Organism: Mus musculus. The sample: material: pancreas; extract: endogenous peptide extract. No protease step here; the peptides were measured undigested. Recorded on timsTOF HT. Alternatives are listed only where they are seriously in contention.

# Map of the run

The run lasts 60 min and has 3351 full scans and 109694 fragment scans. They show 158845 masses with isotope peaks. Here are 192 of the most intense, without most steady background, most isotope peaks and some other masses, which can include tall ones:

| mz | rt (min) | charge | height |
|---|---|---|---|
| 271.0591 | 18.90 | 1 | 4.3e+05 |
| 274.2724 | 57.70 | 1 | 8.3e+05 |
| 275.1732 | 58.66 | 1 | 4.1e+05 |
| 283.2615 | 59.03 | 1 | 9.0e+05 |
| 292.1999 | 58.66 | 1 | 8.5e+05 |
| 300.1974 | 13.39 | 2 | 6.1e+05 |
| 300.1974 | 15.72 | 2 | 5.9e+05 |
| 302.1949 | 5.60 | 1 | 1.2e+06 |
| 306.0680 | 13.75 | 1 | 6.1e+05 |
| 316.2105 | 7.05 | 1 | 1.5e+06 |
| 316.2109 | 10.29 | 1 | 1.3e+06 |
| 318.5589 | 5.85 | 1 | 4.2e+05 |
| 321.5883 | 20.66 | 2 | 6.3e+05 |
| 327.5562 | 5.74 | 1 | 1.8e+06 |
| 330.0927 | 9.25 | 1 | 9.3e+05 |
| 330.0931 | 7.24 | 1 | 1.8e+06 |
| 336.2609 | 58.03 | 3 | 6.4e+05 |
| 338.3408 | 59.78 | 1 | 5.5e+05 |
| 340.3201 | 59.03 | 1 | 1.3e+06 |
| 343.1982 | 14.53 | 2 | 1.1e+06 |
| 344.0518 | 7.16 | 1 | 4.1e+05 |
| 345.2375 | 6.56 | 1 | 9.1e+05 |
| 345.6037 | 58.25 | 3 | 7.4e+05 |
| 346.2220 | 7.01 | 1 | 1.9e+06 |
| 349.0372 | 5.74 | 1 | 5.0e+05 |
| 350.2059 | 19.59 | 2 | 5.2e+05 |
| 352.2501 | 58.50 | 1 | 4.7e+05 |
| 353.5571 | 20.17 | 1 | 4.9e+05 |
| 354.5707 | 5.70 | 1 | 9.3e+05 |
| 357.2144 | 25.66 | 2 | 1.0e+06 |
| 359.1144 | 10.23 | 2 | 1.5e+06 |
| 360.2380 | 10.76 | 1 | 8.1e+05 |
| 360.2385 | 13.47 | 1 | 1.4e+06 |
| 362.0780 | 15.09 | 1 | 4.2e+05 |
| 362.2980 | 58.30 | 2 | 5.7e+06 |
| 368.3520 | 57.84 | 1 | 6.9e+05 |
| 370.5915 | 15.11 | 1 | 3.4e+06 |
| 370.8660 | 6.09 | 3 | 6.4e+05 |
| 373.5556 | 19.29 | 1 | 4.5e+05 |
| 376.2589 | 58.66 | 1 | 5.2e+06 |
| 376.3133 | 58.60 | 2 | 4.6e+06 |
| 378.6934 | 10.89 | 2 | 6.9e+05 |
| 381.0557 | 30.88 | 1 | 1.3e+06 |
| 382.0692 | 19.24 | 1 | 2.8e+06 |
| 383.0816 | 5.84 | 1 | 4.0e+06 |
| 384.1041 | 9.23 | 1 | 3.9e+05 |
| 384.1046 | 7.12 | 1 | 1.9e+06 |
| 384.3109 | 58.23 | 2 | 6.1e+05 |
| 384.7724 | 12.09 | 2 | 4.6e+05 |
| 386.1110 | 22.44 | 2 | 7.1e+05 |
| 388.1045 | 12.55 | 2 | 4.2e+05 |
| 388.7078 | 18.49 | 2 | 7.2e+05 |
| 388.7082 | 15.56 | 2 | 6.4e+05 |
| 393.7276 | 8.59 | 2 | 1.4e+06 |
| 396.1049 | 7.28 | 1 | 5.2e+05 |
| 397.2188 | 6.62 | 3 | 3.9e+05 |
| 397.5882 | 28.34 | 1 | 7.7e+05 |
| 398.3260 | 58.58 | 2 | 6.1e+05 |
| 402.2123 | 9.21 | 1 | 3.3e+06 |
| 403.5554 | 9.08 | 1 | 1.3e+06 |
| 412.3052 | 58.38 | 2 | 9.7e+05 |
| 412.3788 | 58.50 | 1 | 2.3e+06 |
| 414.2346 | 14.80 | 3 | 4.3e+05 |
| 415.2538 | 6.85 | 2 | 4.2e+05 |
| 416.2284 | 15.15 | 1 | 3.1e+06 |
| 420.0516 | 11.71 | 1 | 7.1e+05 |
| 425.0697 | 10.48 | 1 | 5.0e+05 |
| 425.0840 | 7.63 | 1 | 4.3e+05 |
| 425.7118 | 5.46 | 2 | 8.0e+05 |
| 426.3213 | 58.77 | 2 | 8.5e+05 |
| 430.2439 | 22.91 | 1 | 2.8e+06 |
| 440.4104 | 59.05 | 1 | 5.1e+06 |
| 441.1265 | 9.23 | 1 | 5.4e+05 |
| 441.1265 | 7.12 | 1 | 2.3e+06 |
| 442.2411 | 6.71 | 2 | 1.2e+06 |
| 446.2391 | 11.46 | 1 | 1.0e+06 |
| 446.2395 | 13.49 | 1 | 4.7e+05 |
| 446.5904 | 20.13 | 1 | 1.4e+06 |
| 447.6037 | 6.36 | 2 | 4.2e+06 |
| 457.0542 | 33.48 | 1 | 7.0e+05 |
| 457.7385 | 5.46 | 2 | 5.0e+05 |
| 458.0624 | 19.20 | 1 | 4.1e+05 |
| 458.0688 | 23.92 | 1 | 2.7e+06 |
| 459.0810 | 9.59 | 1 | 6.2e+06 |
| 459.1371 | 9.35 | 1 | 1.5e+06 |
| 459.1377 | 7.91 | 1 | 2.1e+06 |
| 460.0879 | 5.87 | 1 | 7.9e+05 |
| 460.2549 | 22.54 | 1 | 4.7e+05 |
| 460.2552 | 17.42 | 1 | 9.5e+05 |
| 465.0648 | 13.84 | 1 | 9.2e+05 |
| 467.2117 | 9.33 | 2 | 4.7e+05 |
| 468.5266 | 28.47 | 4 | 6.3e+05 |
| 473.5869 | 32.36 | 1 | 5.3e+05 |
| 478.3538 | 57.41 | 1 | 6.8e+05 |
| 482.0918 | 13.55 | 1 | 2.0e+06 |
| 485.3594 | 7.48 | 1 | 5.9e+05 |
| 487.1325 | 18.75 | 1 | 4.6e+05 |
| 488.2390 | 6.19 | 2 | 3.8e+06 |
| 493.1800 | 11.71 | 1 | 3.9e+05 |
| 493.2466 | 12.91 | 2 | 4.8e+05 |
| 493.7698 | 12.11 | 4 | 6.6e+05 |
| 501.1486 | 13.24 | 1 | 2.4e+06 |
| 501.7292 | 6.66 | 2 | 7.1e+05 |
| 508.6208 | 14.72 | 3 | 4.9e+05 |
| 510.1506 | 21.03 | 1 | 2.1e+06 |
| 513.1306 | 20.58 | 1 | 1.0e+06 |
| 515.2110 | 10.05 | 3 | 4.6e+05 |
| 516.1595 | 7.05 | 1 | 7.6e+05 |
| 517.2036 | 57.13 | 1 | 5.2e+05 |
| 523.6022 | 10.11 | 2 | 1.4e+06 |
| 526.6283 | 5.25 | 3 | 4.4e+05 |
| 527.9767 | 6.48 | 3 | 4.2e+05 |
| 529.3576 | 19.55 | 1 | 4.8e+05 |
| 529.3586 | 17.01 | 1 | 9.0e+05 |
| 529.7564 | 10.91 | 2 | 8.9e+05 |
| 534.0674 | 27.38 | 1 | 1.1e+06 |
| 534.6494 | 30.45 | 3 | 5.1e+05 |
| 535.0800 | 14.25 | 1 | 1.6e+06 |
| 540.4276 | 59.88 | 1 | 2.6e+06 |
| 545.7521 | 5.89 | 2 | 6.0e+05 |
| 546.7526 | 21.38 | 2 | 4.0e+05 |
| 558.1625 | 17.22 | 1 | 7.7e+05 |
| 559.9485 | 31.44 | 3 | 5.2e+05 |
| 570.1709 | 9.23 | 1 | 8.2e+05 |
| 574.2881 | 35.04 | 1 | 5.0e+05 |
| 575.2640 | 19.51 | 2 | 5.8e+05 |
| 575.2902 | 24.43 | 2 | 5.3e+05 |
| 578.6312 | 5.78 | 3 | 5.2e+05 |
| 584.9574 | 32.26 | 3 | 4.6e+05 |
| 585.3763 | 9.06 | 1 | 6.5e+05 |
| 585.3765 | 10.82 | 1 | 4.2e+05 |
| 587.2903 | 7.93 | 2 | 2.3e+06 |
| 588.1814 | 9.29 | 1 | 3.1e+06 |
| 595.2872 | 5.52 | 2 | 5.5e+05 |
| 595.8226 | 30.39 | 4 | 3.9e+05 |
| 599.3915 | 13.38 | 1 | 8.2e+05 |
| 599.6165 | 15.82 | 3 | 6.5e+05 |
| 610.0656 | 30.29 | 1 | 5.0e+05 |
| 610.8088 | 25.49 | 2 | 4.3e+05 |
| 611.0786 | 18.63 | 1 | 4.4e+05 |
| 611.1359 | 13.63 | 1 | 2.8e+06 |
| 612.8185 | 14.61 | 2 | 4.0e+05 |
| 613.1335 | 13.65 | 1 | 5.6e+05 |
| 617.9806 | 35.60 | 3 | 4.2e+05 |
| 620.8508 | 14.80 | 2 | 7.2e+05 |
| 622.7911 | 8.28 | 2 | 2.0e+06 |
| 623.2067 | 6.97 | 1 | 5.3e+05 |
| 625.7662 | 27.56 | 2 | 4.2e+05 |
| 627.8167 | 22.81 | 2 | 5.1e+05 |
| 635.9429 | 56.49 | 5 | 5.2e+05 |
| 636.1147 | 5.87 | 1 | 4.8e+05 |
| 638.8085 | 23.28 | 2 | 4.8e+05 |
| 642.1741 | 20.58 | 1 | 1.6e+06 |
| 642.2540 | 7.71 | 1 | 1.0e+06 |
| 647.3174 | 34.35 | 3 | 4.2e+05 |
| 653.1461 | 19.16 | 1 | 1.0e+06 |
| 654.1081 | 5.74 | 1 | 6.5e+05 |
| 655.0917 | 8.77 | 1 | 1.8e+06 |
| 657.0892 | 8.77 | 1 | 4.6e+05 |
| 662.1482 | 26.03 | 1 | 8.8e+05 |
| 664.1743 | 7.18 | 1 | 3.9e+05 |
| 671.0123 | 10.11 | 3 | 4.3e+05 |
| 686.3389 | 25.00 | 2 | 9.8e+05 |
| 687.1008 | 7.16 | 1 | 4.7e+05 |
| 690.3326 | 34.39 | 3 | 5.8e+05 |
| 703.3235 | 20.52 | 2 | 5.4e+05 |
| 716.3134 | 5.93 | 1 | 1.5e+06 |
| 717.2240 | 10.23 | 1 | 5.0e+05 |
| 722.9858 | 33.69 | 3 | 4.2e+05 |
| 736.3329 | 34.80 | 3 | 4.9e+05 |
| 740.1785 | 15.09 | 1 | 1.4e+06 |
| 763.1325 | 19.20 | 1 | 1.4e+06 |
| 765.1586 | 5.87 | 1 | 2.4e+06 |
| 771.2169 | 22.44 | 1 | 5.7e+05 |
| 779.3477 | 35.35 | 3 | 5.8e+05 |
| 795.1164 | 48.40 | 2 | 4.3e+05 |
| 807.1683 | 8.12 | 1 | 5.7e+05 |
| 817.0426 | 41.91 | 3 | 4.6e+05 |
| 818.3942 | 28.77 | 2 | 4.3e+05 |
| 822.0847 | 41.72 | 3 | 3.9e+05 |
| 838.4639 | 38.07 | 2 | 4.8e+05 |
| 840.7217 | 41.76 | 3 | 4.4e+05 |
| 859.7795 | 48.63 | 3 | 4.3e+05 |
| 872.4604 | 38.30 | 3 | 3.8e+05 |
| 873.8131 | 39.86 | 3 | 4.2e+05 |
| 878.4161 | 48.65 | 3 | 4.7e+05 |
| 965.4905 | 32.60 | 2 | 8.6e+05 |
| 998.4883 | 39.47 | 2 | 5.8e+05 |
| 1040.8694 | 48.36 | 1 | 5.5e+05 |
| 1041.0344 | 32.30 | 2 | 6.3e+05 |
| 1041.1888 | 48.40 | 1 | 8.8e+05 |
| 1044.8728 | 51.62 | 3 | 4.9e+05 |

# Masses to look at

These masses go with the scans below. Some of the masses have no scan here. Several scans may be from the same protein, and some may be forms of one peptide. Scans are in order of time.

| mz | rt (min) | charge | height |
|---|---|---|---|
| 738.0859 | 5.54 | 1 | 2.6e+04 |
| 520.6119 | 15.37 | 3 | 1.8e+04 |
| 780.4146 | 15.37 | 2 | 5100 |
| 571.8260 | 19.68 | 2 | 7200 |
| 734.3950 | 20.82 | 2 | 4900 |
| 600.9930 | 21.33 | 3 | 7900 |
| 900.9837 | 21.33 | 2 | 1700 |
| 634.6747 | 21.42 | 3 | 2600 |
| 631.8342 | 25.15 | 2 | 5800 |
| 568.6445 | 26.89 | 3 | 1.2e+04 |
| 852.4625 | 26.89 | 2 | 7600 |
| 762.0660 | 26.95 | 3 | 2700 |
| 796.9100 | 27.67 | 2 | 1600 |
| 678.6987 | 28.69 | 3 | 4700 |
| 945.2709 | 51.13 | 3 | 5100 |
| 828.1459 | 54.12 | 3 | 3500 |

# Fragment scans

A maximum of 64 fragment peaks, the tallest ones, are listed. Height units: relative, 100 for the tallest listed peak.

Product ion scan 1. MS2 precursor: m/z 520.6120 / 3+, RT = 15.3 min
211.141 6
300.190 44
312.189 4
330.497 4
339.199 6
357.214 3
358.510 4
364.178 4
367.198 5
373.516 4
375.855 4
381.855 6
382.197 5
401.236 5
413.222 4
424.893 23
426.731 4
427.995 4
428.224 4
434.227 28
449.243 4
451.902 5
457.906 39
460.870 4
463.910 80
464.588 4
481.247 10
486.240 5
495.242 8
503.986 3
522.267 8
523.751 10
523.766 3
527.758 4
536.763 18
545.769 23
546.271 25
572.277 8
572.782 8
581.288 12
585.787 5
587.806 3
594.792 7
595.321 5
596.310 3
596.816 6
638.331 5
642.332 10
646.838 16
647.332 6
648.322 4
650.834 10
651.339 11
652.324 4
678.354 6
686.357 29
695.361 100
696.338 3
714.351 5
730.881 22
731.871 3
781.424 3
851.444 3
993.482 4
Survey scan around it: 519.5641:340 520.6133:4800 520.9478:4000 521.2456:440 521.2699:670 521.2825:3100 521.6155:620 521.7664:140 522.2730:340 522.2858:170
Potential peptides:
- VAPTSVHSSVGHTPIA (0.99)
From: Ribosome-binding protein 1 (Rrbp1, Q99PL5)
Identified fragments:
mz,ion
300.19,y3
401.24,y4
463.91,y14^3+
522.27,int(PTSVH)
595.32,y6
596.31,y12^2+
646.84,y13^2+
686.36,y14-H2O^2+
695.36,y14^2+
730.88,y15^2+
781.42,y8

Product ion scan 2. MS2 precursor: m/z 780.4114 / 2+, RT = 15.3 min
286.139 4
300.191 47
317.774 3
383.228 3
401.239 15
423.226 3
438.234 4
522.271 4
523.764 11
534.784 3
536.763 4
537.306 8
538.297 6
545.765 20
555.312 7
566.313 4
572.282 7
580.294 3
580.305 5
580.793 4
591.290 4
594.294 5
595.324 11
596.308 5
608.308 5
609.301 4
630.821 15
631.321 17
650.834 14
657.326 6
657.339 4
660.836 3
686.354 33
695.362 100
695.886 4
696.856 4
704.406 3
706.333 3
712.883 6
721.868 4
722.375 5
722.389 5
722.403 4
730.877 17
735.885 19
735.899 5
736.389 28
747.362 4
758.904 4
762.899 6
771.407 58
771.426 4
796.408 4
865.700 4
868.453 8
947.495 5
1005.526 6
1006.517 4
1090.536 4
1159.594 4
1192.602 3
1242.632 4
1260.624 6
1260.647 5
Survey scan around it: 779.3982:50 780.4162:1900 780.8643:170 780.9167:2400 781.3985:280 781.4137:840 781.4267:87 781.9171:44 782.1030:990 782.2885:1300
Same neutral mass as scan 1, in a different charge state and at about the same time. Recurring here: that scan's y3, y4, y6, y12^2+, y14^2+ and y15^2+.
Potential peptides:
- VAPTSVHSSVGHTPIA (0.99)
From: Ribosome-binding protein 1 (Rrbp1, Q99PL5)
Identified fragments:
mz,ion
286.14,int(PTS)
300.19,y3
383.23,y4-H2O
401.24,y4
438.23,b5-H2O
537.31,b6-H2O
538.30,y5
555.31,b6
580.29,b12^2+
580.79,b12^2+ isotope
595.32,y6
596.31,y12^2+
609.30,int(PTSVHS)
630.82,b13^2+
631.32,b13^2+ isotope
686.35,y14-H2O^2+
695.36,y14^2+
721.87,y15-H2O^2+
722.38,y15-H2O^2+ isotope
730.88,y15^2+
735.89,b15^2+
736.39,b15^2+ isotope
771.41,precursor-H2O^2+
868.45,y9
947.50,b10-H2O
1005.53,y10
1159.59,b12
1242.63,b13-H2O
1260.62,b13

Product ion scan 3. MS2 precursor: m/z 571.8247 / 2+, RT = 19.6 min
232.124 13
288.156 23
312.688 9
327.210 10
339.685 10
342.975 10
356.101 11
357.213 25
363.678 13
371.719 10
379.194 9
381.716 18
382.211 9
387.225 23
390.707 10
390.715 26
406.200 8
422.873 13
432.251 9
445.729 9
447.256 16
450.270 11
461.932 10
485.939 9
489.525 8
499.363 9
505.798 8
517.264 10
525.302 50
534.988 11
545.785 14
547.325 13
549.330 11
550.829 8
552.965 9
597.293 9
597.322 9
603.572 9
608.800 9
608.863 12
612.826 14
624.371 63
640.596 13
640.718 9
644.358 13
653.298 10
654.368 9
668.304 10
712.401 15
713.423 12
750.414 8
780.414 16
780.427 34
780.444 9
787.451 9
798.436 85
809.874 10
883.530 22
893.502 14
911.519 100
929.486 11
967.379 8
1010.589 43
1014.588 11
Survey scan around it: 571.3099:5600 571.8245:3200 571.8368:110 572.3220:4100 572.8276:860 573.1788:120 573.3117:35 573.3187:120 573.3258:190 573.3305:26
Potential peptides:
- KVEPAVSSIVN (0.99)
From: Ribosome-binding protein 1 (Rrbp1, Q99PL5)
Identified fragments:
mz,ion
288.16,int(SSI)
312.69,b6^2+
357.21,b3
387.23,int(VSSI)
390.72,b8-H2O^2+
447.26,b9-H2O^2+
505.80,b10^2+
525.30,b5
624.37,b6
780.43,b8-H2O
798.44,b8
883.53,a9
893.50,b9-H2O
911.52,b9
1010.59,b10

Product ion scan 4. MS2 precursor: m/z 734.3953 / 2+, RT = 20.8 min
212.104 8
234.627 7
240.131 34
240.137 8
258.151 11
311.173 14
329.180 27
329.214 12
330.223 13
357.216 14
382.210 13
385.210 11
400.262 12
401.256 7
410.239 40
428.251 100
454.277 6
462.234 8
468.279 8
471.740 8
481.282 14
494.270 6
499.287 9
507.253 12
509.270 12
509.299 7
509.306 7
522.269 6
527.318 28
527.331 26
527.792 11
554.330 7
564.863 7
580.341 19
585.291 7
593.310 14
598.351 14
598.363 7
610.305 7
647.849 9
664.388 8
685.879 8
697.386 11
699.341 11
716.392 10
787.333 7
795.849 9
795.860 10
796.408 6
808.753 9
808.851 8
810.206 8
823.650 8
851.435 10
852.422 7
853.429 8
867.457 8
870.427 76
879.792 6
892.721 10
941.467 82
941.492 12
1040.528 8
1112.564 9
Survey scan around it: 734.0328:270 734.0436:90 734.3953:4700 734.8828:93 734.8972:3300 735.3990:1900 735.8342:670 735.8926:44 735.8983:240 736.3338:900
Potential peptides:
- VSAVAVAPTSVHSSVG (0.90)
From: Ribosome-binding protein 1 (Rrbp1, Q99PL5)
Identified fragments:
mz,ion
240.14,b3-H2O
329.18,int(SAVA)
357.22,b4
410.24,b5-H2O
428.25,b5
462.23,y10-H2O^2+
509.31,b6-H2O
527.32,b6
580.34,b7-H2O
585.29,y6
598.35,b7
852.42,y9-H2O
870.43,y9
941.47,y10
1040.53,y11

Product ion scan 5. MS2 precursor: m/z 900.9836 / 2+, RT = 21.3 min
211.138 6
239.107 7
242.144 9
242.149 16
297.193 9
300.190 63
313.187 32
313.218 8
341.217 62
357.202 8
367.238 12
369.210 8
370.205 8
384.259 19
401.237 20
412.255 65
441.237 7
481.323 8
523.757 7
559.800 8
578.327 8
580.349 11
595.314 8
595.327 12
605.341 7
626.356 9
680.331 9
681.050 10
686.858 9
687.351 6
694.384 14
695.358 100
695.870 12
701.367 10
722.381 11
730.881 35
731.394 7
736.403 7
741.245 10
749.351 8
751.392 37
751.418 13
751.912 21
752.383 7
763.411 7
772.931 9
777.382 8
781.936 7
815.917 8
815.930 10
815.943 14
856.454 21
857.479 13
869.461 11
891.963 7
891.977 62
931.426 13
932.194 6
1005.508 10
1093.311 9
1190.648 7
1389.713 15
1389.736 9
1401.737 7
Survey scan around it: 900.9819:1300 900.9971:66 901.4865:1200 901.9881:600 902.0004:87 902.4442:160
Against scan 1, the neutral mass is about 241.14 Da heavier. The peaks in common include that scan's y3, y4, y6, y14^2+ and y15^2+.
Potential peptides:
- AVAVAPTSVHSSVGHTPIA (0.99)
From: Ribosome-binding protein 1 (Rrbp1, Q99PL5)
Identified fragments:
mz,ion
242.15,b3
300.19,y3
341.22,b4
369.21,int(VAPT)
384.26,a5
401.24,y4
412.26,b5
595.31,y6
694.38,y7
695.36,y14^2+
730.88,y15^2+
751.39,b16^2+
763.41,y8-H2O
815.93,y17^2+
856.45,b18^2+
891.98,precursor-H2O^2+
1005.51,y10
1389.71,y14

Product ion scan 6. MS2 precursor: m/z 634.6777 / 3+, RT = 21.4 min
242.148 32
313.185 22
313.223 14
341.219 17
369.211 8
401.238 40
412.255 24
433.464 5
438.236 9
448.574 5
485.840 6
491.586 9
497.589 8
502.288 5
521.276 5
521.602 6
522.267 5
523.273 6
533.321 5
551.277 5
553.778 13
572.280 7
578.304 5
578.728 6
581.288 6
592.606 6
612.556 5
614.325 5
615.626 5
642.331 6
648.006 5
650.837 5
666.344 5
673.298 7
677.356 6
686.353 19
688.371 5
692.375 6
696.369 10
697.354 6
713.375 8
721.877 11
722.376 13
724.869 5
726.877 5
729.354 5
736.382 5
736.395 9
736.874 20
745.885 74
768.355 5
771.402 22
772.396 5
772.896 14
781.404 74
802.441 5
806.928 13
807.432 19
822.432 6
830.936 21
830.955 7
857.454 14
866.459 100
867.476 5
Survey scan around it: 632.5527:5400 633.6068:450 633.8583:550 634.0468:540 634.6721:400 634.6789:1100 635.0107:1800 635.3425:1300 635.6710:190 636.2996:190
Compared with scan 5, the neutral mass is about 101.06 Da heavier. The peaks in common include that scan's b3, b4 and b5. Shifted by that mass, divided by the ion's charge: scan 5's y3 to 401.24 (y4 here), y4 to 502.29 (y5 here), y6 to 696.37 (y7 here), y14^2+ to 745.89 (y15^2+ here), y15^2+ to 781.40 (y16^2+ here).
Potential peptides:
- AVAVAPTSVHSSVGHTPIAT (0.90)
From: Ribosome-binding protein 1 (Rrbp1, Q99PL5)
Identified fragments:
mz,ion
242.15,b3
313.22,a4
341.22,b4
369.21,int(VAPT)
401.24,y4
412.26,b5
502.29,y5
522.27,int(PTSVH)
553.78,y11^2+
696.37,y7
697.35,y14^2+
736.87,y15-H2O^2+
745.89,y15^2+
772.40,y16-H2O^2+
781.40,y16^2+
830.94,y17^2+
857.45,y18-H2O^2+
866.46,y18^2+

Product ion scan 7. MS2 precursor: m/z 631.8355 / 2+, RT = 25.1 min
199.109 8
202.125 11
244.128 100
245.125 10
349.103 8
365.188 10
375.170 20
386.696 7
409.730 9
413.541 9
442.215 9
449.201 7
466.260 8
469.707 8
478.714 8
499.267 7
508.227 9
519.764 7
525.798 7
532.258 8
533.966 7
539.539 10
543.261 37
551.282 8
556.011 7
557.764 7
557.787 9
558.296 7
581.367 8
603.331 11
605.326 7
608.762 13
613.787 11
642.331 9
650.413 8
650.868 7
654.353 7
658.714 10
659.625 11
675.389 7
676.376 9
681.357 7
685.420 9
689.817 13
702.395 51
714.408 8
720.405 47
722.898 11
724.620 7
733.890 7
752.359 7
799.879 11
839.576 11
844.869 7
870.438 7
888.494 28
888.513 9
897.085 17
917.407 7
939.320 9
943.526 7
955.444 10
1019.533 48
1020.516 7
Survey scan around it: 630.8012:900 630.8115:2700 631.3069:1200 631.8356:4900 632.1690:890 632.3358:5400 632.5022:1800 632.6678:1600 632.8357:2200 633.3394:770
Potential peptides:
- HTPIATVPAMPQ (0.90)
From: Ribosome-binding protein 1 (Rrbp1, Q99PL5)
Identified fragments:
mz,ion
199.11,int(TP)
244.13,y2
375.17,y3
543.26,y5
603.33,b6-H2O
642.33,y6
702.40,b7-H2O
720.41,b7
888.49,b9
1019.53,b10

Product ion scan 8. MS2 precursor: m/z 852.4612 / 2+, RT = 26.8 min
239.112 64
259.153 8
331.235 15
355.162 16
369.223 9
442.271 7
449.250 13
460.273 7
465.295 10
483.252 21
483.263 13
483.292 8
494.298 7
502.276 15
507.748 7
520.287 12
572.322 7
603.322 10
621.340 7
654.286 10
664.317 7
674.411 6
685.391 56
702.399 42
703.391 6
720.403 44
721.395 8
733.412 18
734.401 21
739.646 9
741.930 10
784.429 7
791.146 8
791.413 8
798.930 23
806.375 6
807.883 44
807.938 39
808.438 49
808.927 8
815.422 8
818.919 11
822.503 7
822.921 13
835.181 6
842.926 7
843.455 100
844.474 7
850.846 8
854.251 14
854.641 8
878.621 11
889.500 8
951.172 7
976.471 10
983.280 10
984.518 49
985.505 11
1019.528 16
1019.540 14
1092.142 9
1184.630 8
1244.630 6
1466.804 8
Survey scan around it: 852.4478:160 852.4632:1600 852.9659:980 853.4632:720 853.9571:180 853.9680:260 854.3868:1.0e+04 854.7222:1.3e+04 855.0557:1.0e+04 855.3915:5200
Compared with scan 7, the neutral mass is about 441.25 Da heavier. Recurring here: scan 7's b7 and b10. Shifted by that mass: that scan's y2 to 685.39 (y6 here), y5 to 984.52 (y9 here).
Potential peptides:
- HTPIATVPAMPQEKLA (0.99)
From: Ribosome-binding protein 1 (Rrbp1, Q99PL5)
Identified fragments:
mz,ion
239.11,b2
331.24,y3
355.16,int(PQE)
442.27,y4-H2O
449.25,b4
460.27,y4
502.28,b5-H2O
520.29,b5
603.32,b6-H2O
621.34,b6
654.29,int(PAMPQE)
685.39,y6
702.40,b7-H2O
720.40,b7
733.41,y14^2+
798.93,b15-H2O^2+
807.94,b15^2+
808.44,b15^2+ isotope
843.46,precursor-H2O^2+
984.52,y9
1019.54,b10
1184.63,y11
1244.63,b12

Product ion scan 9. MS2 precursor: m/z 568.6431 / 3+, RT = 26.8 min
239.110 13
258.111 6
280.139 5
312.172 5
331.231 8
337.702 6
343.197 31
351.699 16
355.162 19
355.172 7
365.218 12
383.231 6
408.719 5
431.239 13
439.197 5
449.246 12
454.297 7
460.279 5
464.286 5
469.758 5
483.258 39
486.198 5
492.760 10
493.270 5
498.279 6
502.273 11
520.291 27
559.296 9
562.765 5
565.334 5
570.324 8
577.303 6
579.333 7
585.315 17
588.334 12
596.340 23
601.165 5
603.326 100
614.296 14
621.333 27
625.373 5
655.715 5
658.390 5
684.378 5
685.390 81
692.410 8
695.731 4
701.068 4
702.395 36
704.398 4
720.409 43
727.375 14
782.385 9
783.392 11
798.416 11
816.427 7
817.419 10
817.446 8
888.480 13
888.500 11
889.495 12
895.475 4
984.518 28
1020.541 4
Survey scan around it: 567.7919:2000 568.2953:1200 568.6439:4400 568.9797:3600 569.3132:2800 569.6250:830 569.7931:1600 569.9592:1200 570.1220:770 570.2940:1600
Same neutral mass as scan 8, at another charge and at about the same time. The peaks in common include that scan's b4, b5, b6, b7, y3, y4, y6 and y9.
Potential peptides:
- HTPIATVPAMPQEKLA (0.99)
From: Ribosome-binding protein 1 (Rrbp1, Q99PL5)
Identified fragments:
mz,ion
239.11,b2
331.23,y3
343.20,y6^2+
351.70,b7-H2O^2+
355.16,int(PQE)
383.23,int(TPIA)
408.72,y7^2+
431.24,b4-H2O
449.25,b4
460.28,y4
483.26,int(PQEK)
486.20,int(MPQE)
492.76,y9^2+
502.27,b5-H2O
520.29,b5
570.32,y5-H2O
588.33,y5
596.34,int(PQEKL)
603.33,b6-H2O
621.33,b6
685.39,y6
692.41,a7
702.40,b7-H2O
720.41,b7
798.42,y7-H2O
816.43,y7
817.45,b8
888.50,b9
889.50,b9 isotope
984.52,y9

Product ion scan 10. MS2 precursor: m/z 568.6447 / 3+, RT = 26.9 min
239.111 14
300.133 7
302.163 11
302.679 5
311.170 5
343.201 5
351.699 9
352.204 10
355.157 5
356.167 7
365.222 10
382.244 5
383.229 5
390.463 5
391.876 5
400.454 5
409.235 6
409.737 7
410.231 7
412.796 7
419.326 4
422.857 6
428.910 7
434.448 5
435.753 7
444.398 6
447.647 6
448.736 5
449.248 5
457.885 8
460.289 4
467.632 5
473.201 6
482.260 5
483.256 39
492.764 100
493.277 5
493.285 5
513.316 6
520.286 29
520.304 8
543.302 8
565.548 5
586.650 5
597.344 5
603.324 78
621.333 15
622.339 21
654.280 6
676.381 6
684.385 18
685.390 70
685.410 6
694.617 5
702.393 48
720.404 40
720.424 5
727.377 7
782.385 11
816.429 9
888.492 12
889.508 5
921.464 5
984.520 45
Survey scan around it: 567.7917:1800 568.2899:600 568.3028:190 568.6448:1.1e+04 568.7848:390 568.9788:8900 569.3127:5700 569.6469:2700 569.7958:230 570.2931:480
The same neutral mass as scan 8, in a different charge state and at about the same time. The peaks in common include that scan's b2, b4, b5, b6, b7, y6 and y9.
Potential peptides:
- HTPIATVPAMPQEKLA (0.99)
From: Ribosome-binding protein 1 (Rrbp1, Q99PL5)
Identified fragments:
mz,ion
239.11,b2
302.16,b6-H2O^2+
311.17,b6^2+
343.20,y6^2+
351.70,b7-H2O^2+
383.23,int(TPIA)
409.24,b8^2+
435.75,b9-H2O^2+
449.25,b4
483.26,int(PQEK)
492.76,y9^2+
520.29,b5
603.32,b6-H2O
621.33,b6
676.38,y13-NH3^2+
685.39,y6
702.39,b7-H2O
720.40,b7
816.43,y7
888.49,b9
984.52,y9

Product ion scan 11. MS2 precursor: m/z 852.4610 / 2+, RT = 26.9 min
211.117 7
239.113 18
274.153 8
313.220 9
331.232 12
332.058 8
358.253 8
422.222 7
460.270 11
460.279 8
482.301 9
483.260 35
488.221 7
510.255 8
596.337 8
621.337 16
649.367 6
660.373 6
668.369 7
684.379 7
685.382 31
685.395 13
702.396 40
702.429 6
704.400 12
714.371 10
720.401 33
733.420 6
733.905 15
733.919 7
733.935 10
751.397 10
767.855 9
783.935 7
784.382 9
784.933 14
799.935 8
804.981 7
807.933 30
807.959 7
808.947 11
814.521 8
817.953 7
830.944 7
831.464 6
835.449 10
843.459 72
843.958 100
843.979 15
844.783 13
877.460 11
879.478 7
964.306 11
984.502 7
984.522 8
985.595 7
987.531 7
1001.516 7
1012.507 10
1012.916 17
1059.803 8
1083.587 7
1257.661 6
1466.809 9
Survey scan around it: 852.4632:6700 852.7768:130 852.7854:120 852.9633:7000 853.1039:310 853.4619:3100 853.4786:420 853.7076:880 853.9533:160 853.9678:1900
Same neutral mass as scan 9, at another charge and at about the same time. The peaks in common include scan 9's b2, b6, b7, y3, y4, y6 and y9.
Potential peptides:
- HTPIATVPAMPQEKLA (0.99)
From: Ribosome-binding protein 1 (Rrbp1, Q99PL5)
Identified fragments:
mz,ion
211.12,a2
239.11,b2
331.23,y3
460.28,y4
482.30,int(PIATV)
483.26,int(PQEK)
596.34,int(PQEKL)
621.34,b6
668.37,y6-NH3
685.38,y6
702.40,b7-H2O
720.40,b7
733.42,y14^2+
733.92,y14^2+ isotope
751.40,b14^2+
783.94,y15^2+
807.93,b15^2+
843.46,precursor-H2O^2+
843.96,precursor-NH3^2+
984.52,y9
1001.52,b10-H2O
1083.59,y10

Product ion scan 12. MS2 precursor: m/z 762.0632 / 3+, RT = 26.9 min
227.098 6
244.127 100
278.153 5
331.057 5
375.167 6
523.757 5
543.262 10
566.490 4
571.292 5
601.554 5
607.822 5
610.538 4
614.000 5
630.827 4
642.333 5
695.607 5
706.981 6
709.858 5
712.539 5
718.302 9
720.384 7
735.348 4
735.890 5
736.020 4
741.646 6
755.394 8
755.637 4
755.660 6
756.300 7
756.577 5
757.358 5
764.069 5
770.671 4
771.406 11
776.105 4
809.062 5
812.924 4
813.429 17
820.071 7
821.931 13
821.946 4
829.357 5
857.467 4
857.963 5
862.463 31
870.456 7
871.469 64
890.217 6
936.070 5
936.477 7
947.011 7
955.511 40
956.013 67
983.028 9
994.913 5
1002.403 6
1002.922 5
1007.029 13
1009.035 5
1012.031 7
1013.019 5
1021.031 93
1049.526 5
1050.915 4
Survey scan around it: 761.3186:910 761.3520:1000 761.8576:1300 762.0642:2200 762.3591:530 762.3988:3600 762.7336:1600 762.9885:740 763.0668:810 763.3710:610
Compared with scan 7, this peptide measures about 1021.51 Da heavier. Shared peaks include scan 7's y2, y3, y5 and y6.
Potential peptides:
- VAPTSVHSSVGHTPIATVPAMPQ (0.90)
From: Ribosome-binding protein 1 (Rrbp1, Q99PL5)
Identified fragments:
mz,ion
227.10,y2-NH3
244.13,y2
375.17,y3
543.26,y5
571.29,b12-H2O^2+
630.83,b13^2+
642.33,y6
735.89,b15^2+
771.41,b16^2+
812.92,b17-H2O^2+
821.93,b17^2+
862.46,b18-H2O^2+
871.47,b18^2+
955.51,b20^2+
956.01,b20^2+ isotope
1012.03,b21-H2O^2+
1021.03,b21^2+

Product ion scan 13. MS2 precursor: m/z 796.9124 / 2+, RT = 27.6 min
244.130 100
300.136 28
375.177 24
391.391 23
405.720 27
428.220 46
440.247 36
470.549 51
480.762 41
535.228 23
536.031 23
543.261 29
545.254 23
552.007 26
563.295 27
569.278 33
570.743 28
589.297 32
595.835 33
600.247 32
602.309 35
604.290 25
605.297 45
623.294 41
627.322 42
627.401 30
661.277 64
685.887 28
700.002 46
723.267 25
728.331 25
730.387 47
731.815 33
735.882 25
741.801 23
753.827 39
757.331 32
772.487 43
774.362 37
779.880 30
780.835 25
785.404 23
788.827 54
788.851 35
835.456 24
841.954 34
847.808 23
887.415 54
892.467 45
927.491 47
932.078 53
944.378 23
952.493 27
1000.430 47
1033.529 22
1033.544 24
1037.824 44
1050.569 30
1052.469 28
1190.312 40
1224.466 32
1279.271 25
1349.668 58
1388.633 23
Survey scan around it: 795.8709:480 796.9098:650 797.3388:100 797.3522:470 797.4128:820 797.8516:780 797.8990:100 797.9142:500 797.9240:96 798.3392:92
Relative to scan 7, the neutral mass is about 330.15 Da heavier. The peaks in common include scan 7's y2, y3 and y5. Moved by the same mass: scan 7's b7 to 1050.57 (b11 here), b10 to 1349.67 (b14 here).
Potential peptides:
- SSVGHTPIATVPAMPQ (0.90)
From: Ribosome-binding protein 1 (Rrbp1, Q99PL5)
Identified fragments:
mz,ion
244.13,y2
375.18,y3
543.26,y5
569.28,b6
927.49,y9
1050.57,b11
1349.67,b14

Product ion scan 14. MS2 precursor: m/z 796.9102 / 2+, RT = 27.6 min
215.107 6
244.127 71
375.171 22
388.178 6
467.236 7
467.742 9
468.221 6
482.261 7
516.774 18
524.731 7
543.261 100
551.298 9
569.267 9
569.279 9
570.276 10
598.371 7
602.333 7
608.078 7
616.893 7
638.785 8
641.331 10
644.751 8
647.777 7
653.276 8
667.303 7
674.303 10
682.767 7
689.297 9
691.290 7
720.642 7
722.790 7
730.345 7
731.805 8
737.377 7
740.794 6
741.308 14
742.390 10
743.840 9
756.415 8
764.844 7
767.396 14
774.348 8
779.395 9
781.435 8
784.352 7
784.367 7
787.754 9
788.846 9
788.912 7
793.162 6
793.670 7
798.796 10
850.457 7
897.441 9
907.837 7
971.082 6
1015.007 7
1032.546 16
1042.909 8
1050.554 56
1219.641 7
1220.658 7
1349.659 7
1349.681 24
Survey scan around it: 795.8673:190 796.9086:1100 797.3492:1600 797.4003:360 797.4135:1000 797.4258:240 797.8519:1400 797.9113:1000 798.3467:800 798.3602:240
Same precursor as scan 13 and at about the same time. Shared peaks include that scan's b6, b11, b14, y2, y3 and y5.
Potential peptides:
- SSVGHTPIATVPAMPQ (0.90)
From: Ribosome-binding protein 1 (Rrbp1, Q99PL5)
Identified fragments:
mz,ion
244.13,y2
375.17,y3
467.24,b10-H2O^2+
468.22,b5
516.77,b11-H2O^2+
543.26,y5
569.27,b6
779.40,b8
850.46,b9
1032.55,b11-H2O
1050.55,b11
1349.68,b14

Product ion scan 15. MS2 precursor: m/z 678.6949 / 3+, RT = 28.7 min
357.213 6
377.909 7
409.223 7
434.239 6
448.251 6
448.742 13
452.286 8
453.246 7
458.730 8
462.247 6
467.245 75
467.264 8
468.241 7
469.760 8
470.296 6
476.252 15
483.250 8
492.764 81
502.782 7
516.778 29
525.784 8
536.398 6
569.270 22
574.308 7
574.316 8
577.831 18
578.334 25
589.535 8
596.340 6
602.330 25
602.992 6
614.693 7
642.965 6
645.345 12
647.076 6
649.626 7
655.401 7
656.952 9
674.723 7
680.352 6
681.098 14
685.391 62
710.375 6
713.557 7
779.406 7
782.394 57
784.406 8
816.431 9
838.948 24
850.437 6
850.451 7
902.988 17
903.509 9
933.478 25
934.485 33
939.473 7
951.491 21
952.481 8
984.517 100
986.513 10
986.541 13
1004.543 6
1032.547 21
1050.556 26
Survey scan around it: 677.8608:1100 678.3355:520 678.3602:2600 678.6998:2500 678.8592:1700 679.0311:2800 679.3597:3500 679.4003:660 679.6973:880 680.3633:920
Relative to scan 10, this peptide measures about 330.15 Da heavier. The peaks in common include that scan's y6, y7, y9 and y9^2+. Moved by the same mass, divided by the ion's charge: scan 10's b2 to 569.27 (b6 here), b4 to 779.41 (b8 here), b5 to 850.44 (b9 here), b6 to 951.49 (b10 here), b6^2+ to 476.25 (b10^2+ here).
Potential peptides:
- SSVGHTPIATVPAMPQEKLA (0.90)
From: Ribosome-binding protein 1 (Rrbp1, Q99PL5)
Identified fragments:
mz,ion
467.25,b10-H2O^2+
476.25,b10^2+
492.76,y9^2+
516.78,b11-H2O^2+
525.78,b11^2+
569.27,b6
574.31,b12^2+
596.34,int(PQEKL)
685.39,y6
779.41,b8
816.43,y7
850.44,b9
933.48,b10-H2O
951.49,b10
984.52,y9
1032.55,b11-H2O
1050.56,b11

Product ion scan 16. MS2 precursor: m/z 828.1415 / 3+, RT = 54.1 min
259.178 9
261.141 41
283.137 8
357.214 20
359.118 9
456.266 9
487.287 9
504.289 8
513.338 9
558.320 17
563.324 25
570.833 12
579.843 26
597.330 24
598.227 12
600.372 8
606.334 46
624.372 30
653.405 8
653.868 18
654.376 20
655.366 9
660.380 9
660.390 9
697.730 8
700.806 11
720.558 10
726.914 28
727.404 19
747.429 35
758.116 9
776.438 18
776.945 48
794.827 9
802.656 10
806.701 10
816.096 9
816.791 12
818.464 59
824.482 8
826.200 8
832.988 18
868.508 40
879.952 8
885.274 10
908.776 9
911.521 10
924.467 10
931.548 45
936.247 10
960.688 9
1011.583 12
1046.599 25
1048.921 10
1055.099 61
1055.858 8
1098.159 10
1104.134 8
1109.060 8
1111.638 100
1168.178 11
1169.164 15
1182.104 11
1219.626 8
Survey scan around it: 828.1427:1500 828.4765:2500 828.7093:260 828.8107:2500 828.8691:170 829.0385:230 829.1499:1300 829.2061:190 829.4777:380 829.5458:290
Relative to scan 3, this peptide measures about 1339.77 Da heavier. Shared peaks include scan 3's b3, b6 and b9.
Potential peptides:
- KVEPAVSSIVNSIQVLASKSAILE (0.99)
From: Ribosome-binding protein 1 (Rrbp1, Q99PL5)
Identified fragments:
mz,ion
261.14,y2
357.21,b3
456.27,b9^2+
570.83,y11-H2O^2+
579.84,y11^2+
597.33,b12-H2O^2+
606.33,b12^2+
624.37,b6
653.87,b13-H2O^2+
654.38,b13-NH3^2+
660.39,y6
726.91,b14^2+
747.43,y7
776.44,b15^2+
818.46,y8
824.48,b16-NH3^2+
832.99,b16^2+
868.51,b17^2+
911.52,b9
931.55,y9
1046.60,b21-NH3^2+
1055.10,b21^2+
1111.64,b22^2+
1168.18,b23^2+
1169.16,y23-NH3^2+

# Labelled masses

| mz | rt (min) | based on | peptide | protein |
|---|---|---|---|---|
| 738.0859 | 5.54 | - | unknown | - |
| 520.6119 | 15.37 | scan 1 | VAPTSVHSSVGHTPIA | Rrbp1 |
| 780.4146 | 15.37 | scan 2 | VAPTSVHSSVGHTPIA | Rrbp1 |
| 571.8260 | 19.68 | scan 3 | KVEPAVSSIVN | Rrbp1 |
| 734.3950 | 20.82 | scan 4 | VSAVAVAPTSVHSSVG | Rrbp1 |
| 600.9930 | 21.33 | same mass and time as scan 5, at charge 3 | AVAVAPTSVHSSVGHTPIA | Rrbp1 |
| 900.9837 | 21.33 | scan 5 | AVAVAPTSVHSSVGHTPIA | Rrbp1 |
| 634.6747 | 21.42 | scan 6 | AVAVAPTSVHSSVGHTPIAT | Rrbp1 |
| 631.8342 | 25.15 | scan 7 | HTPIATVPAMPQ | Rrbp1 |
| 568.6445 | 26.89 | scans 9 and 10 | HTPIATVPAMPQEKLA | Rrbp1 |
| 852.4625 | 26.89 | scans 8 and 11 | HTPIATVPAMPQEKLA | Rrbp1 |
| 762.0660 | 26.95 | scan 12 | VAPTSVHSSVGHTPIATVPAMPQ | Rrbp1 |
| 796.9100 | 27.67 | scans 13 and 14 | SSVGHTPIATVPAMPQ | Rrbp1 |
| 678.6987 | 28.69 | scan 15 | SSVGHTPIATVPAMPQEKLA | Rrbp1 |
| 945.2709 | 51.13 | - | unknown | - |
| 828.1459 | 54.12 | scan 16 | KVEPAVSSIVNSIQVLASKSAILE | Rrbp1 |

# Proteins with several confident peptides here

- Scans 1, 2, 3, 4, 5, 6, 7, 8, 9, 10, 11, 12, 13, 14, 15 and 16: 11 peptides of Ribosome-binding protein 1 (Rrbp1, Q99PL5). These scans cover residues 102-133 and 148-171 of its 1605 residues.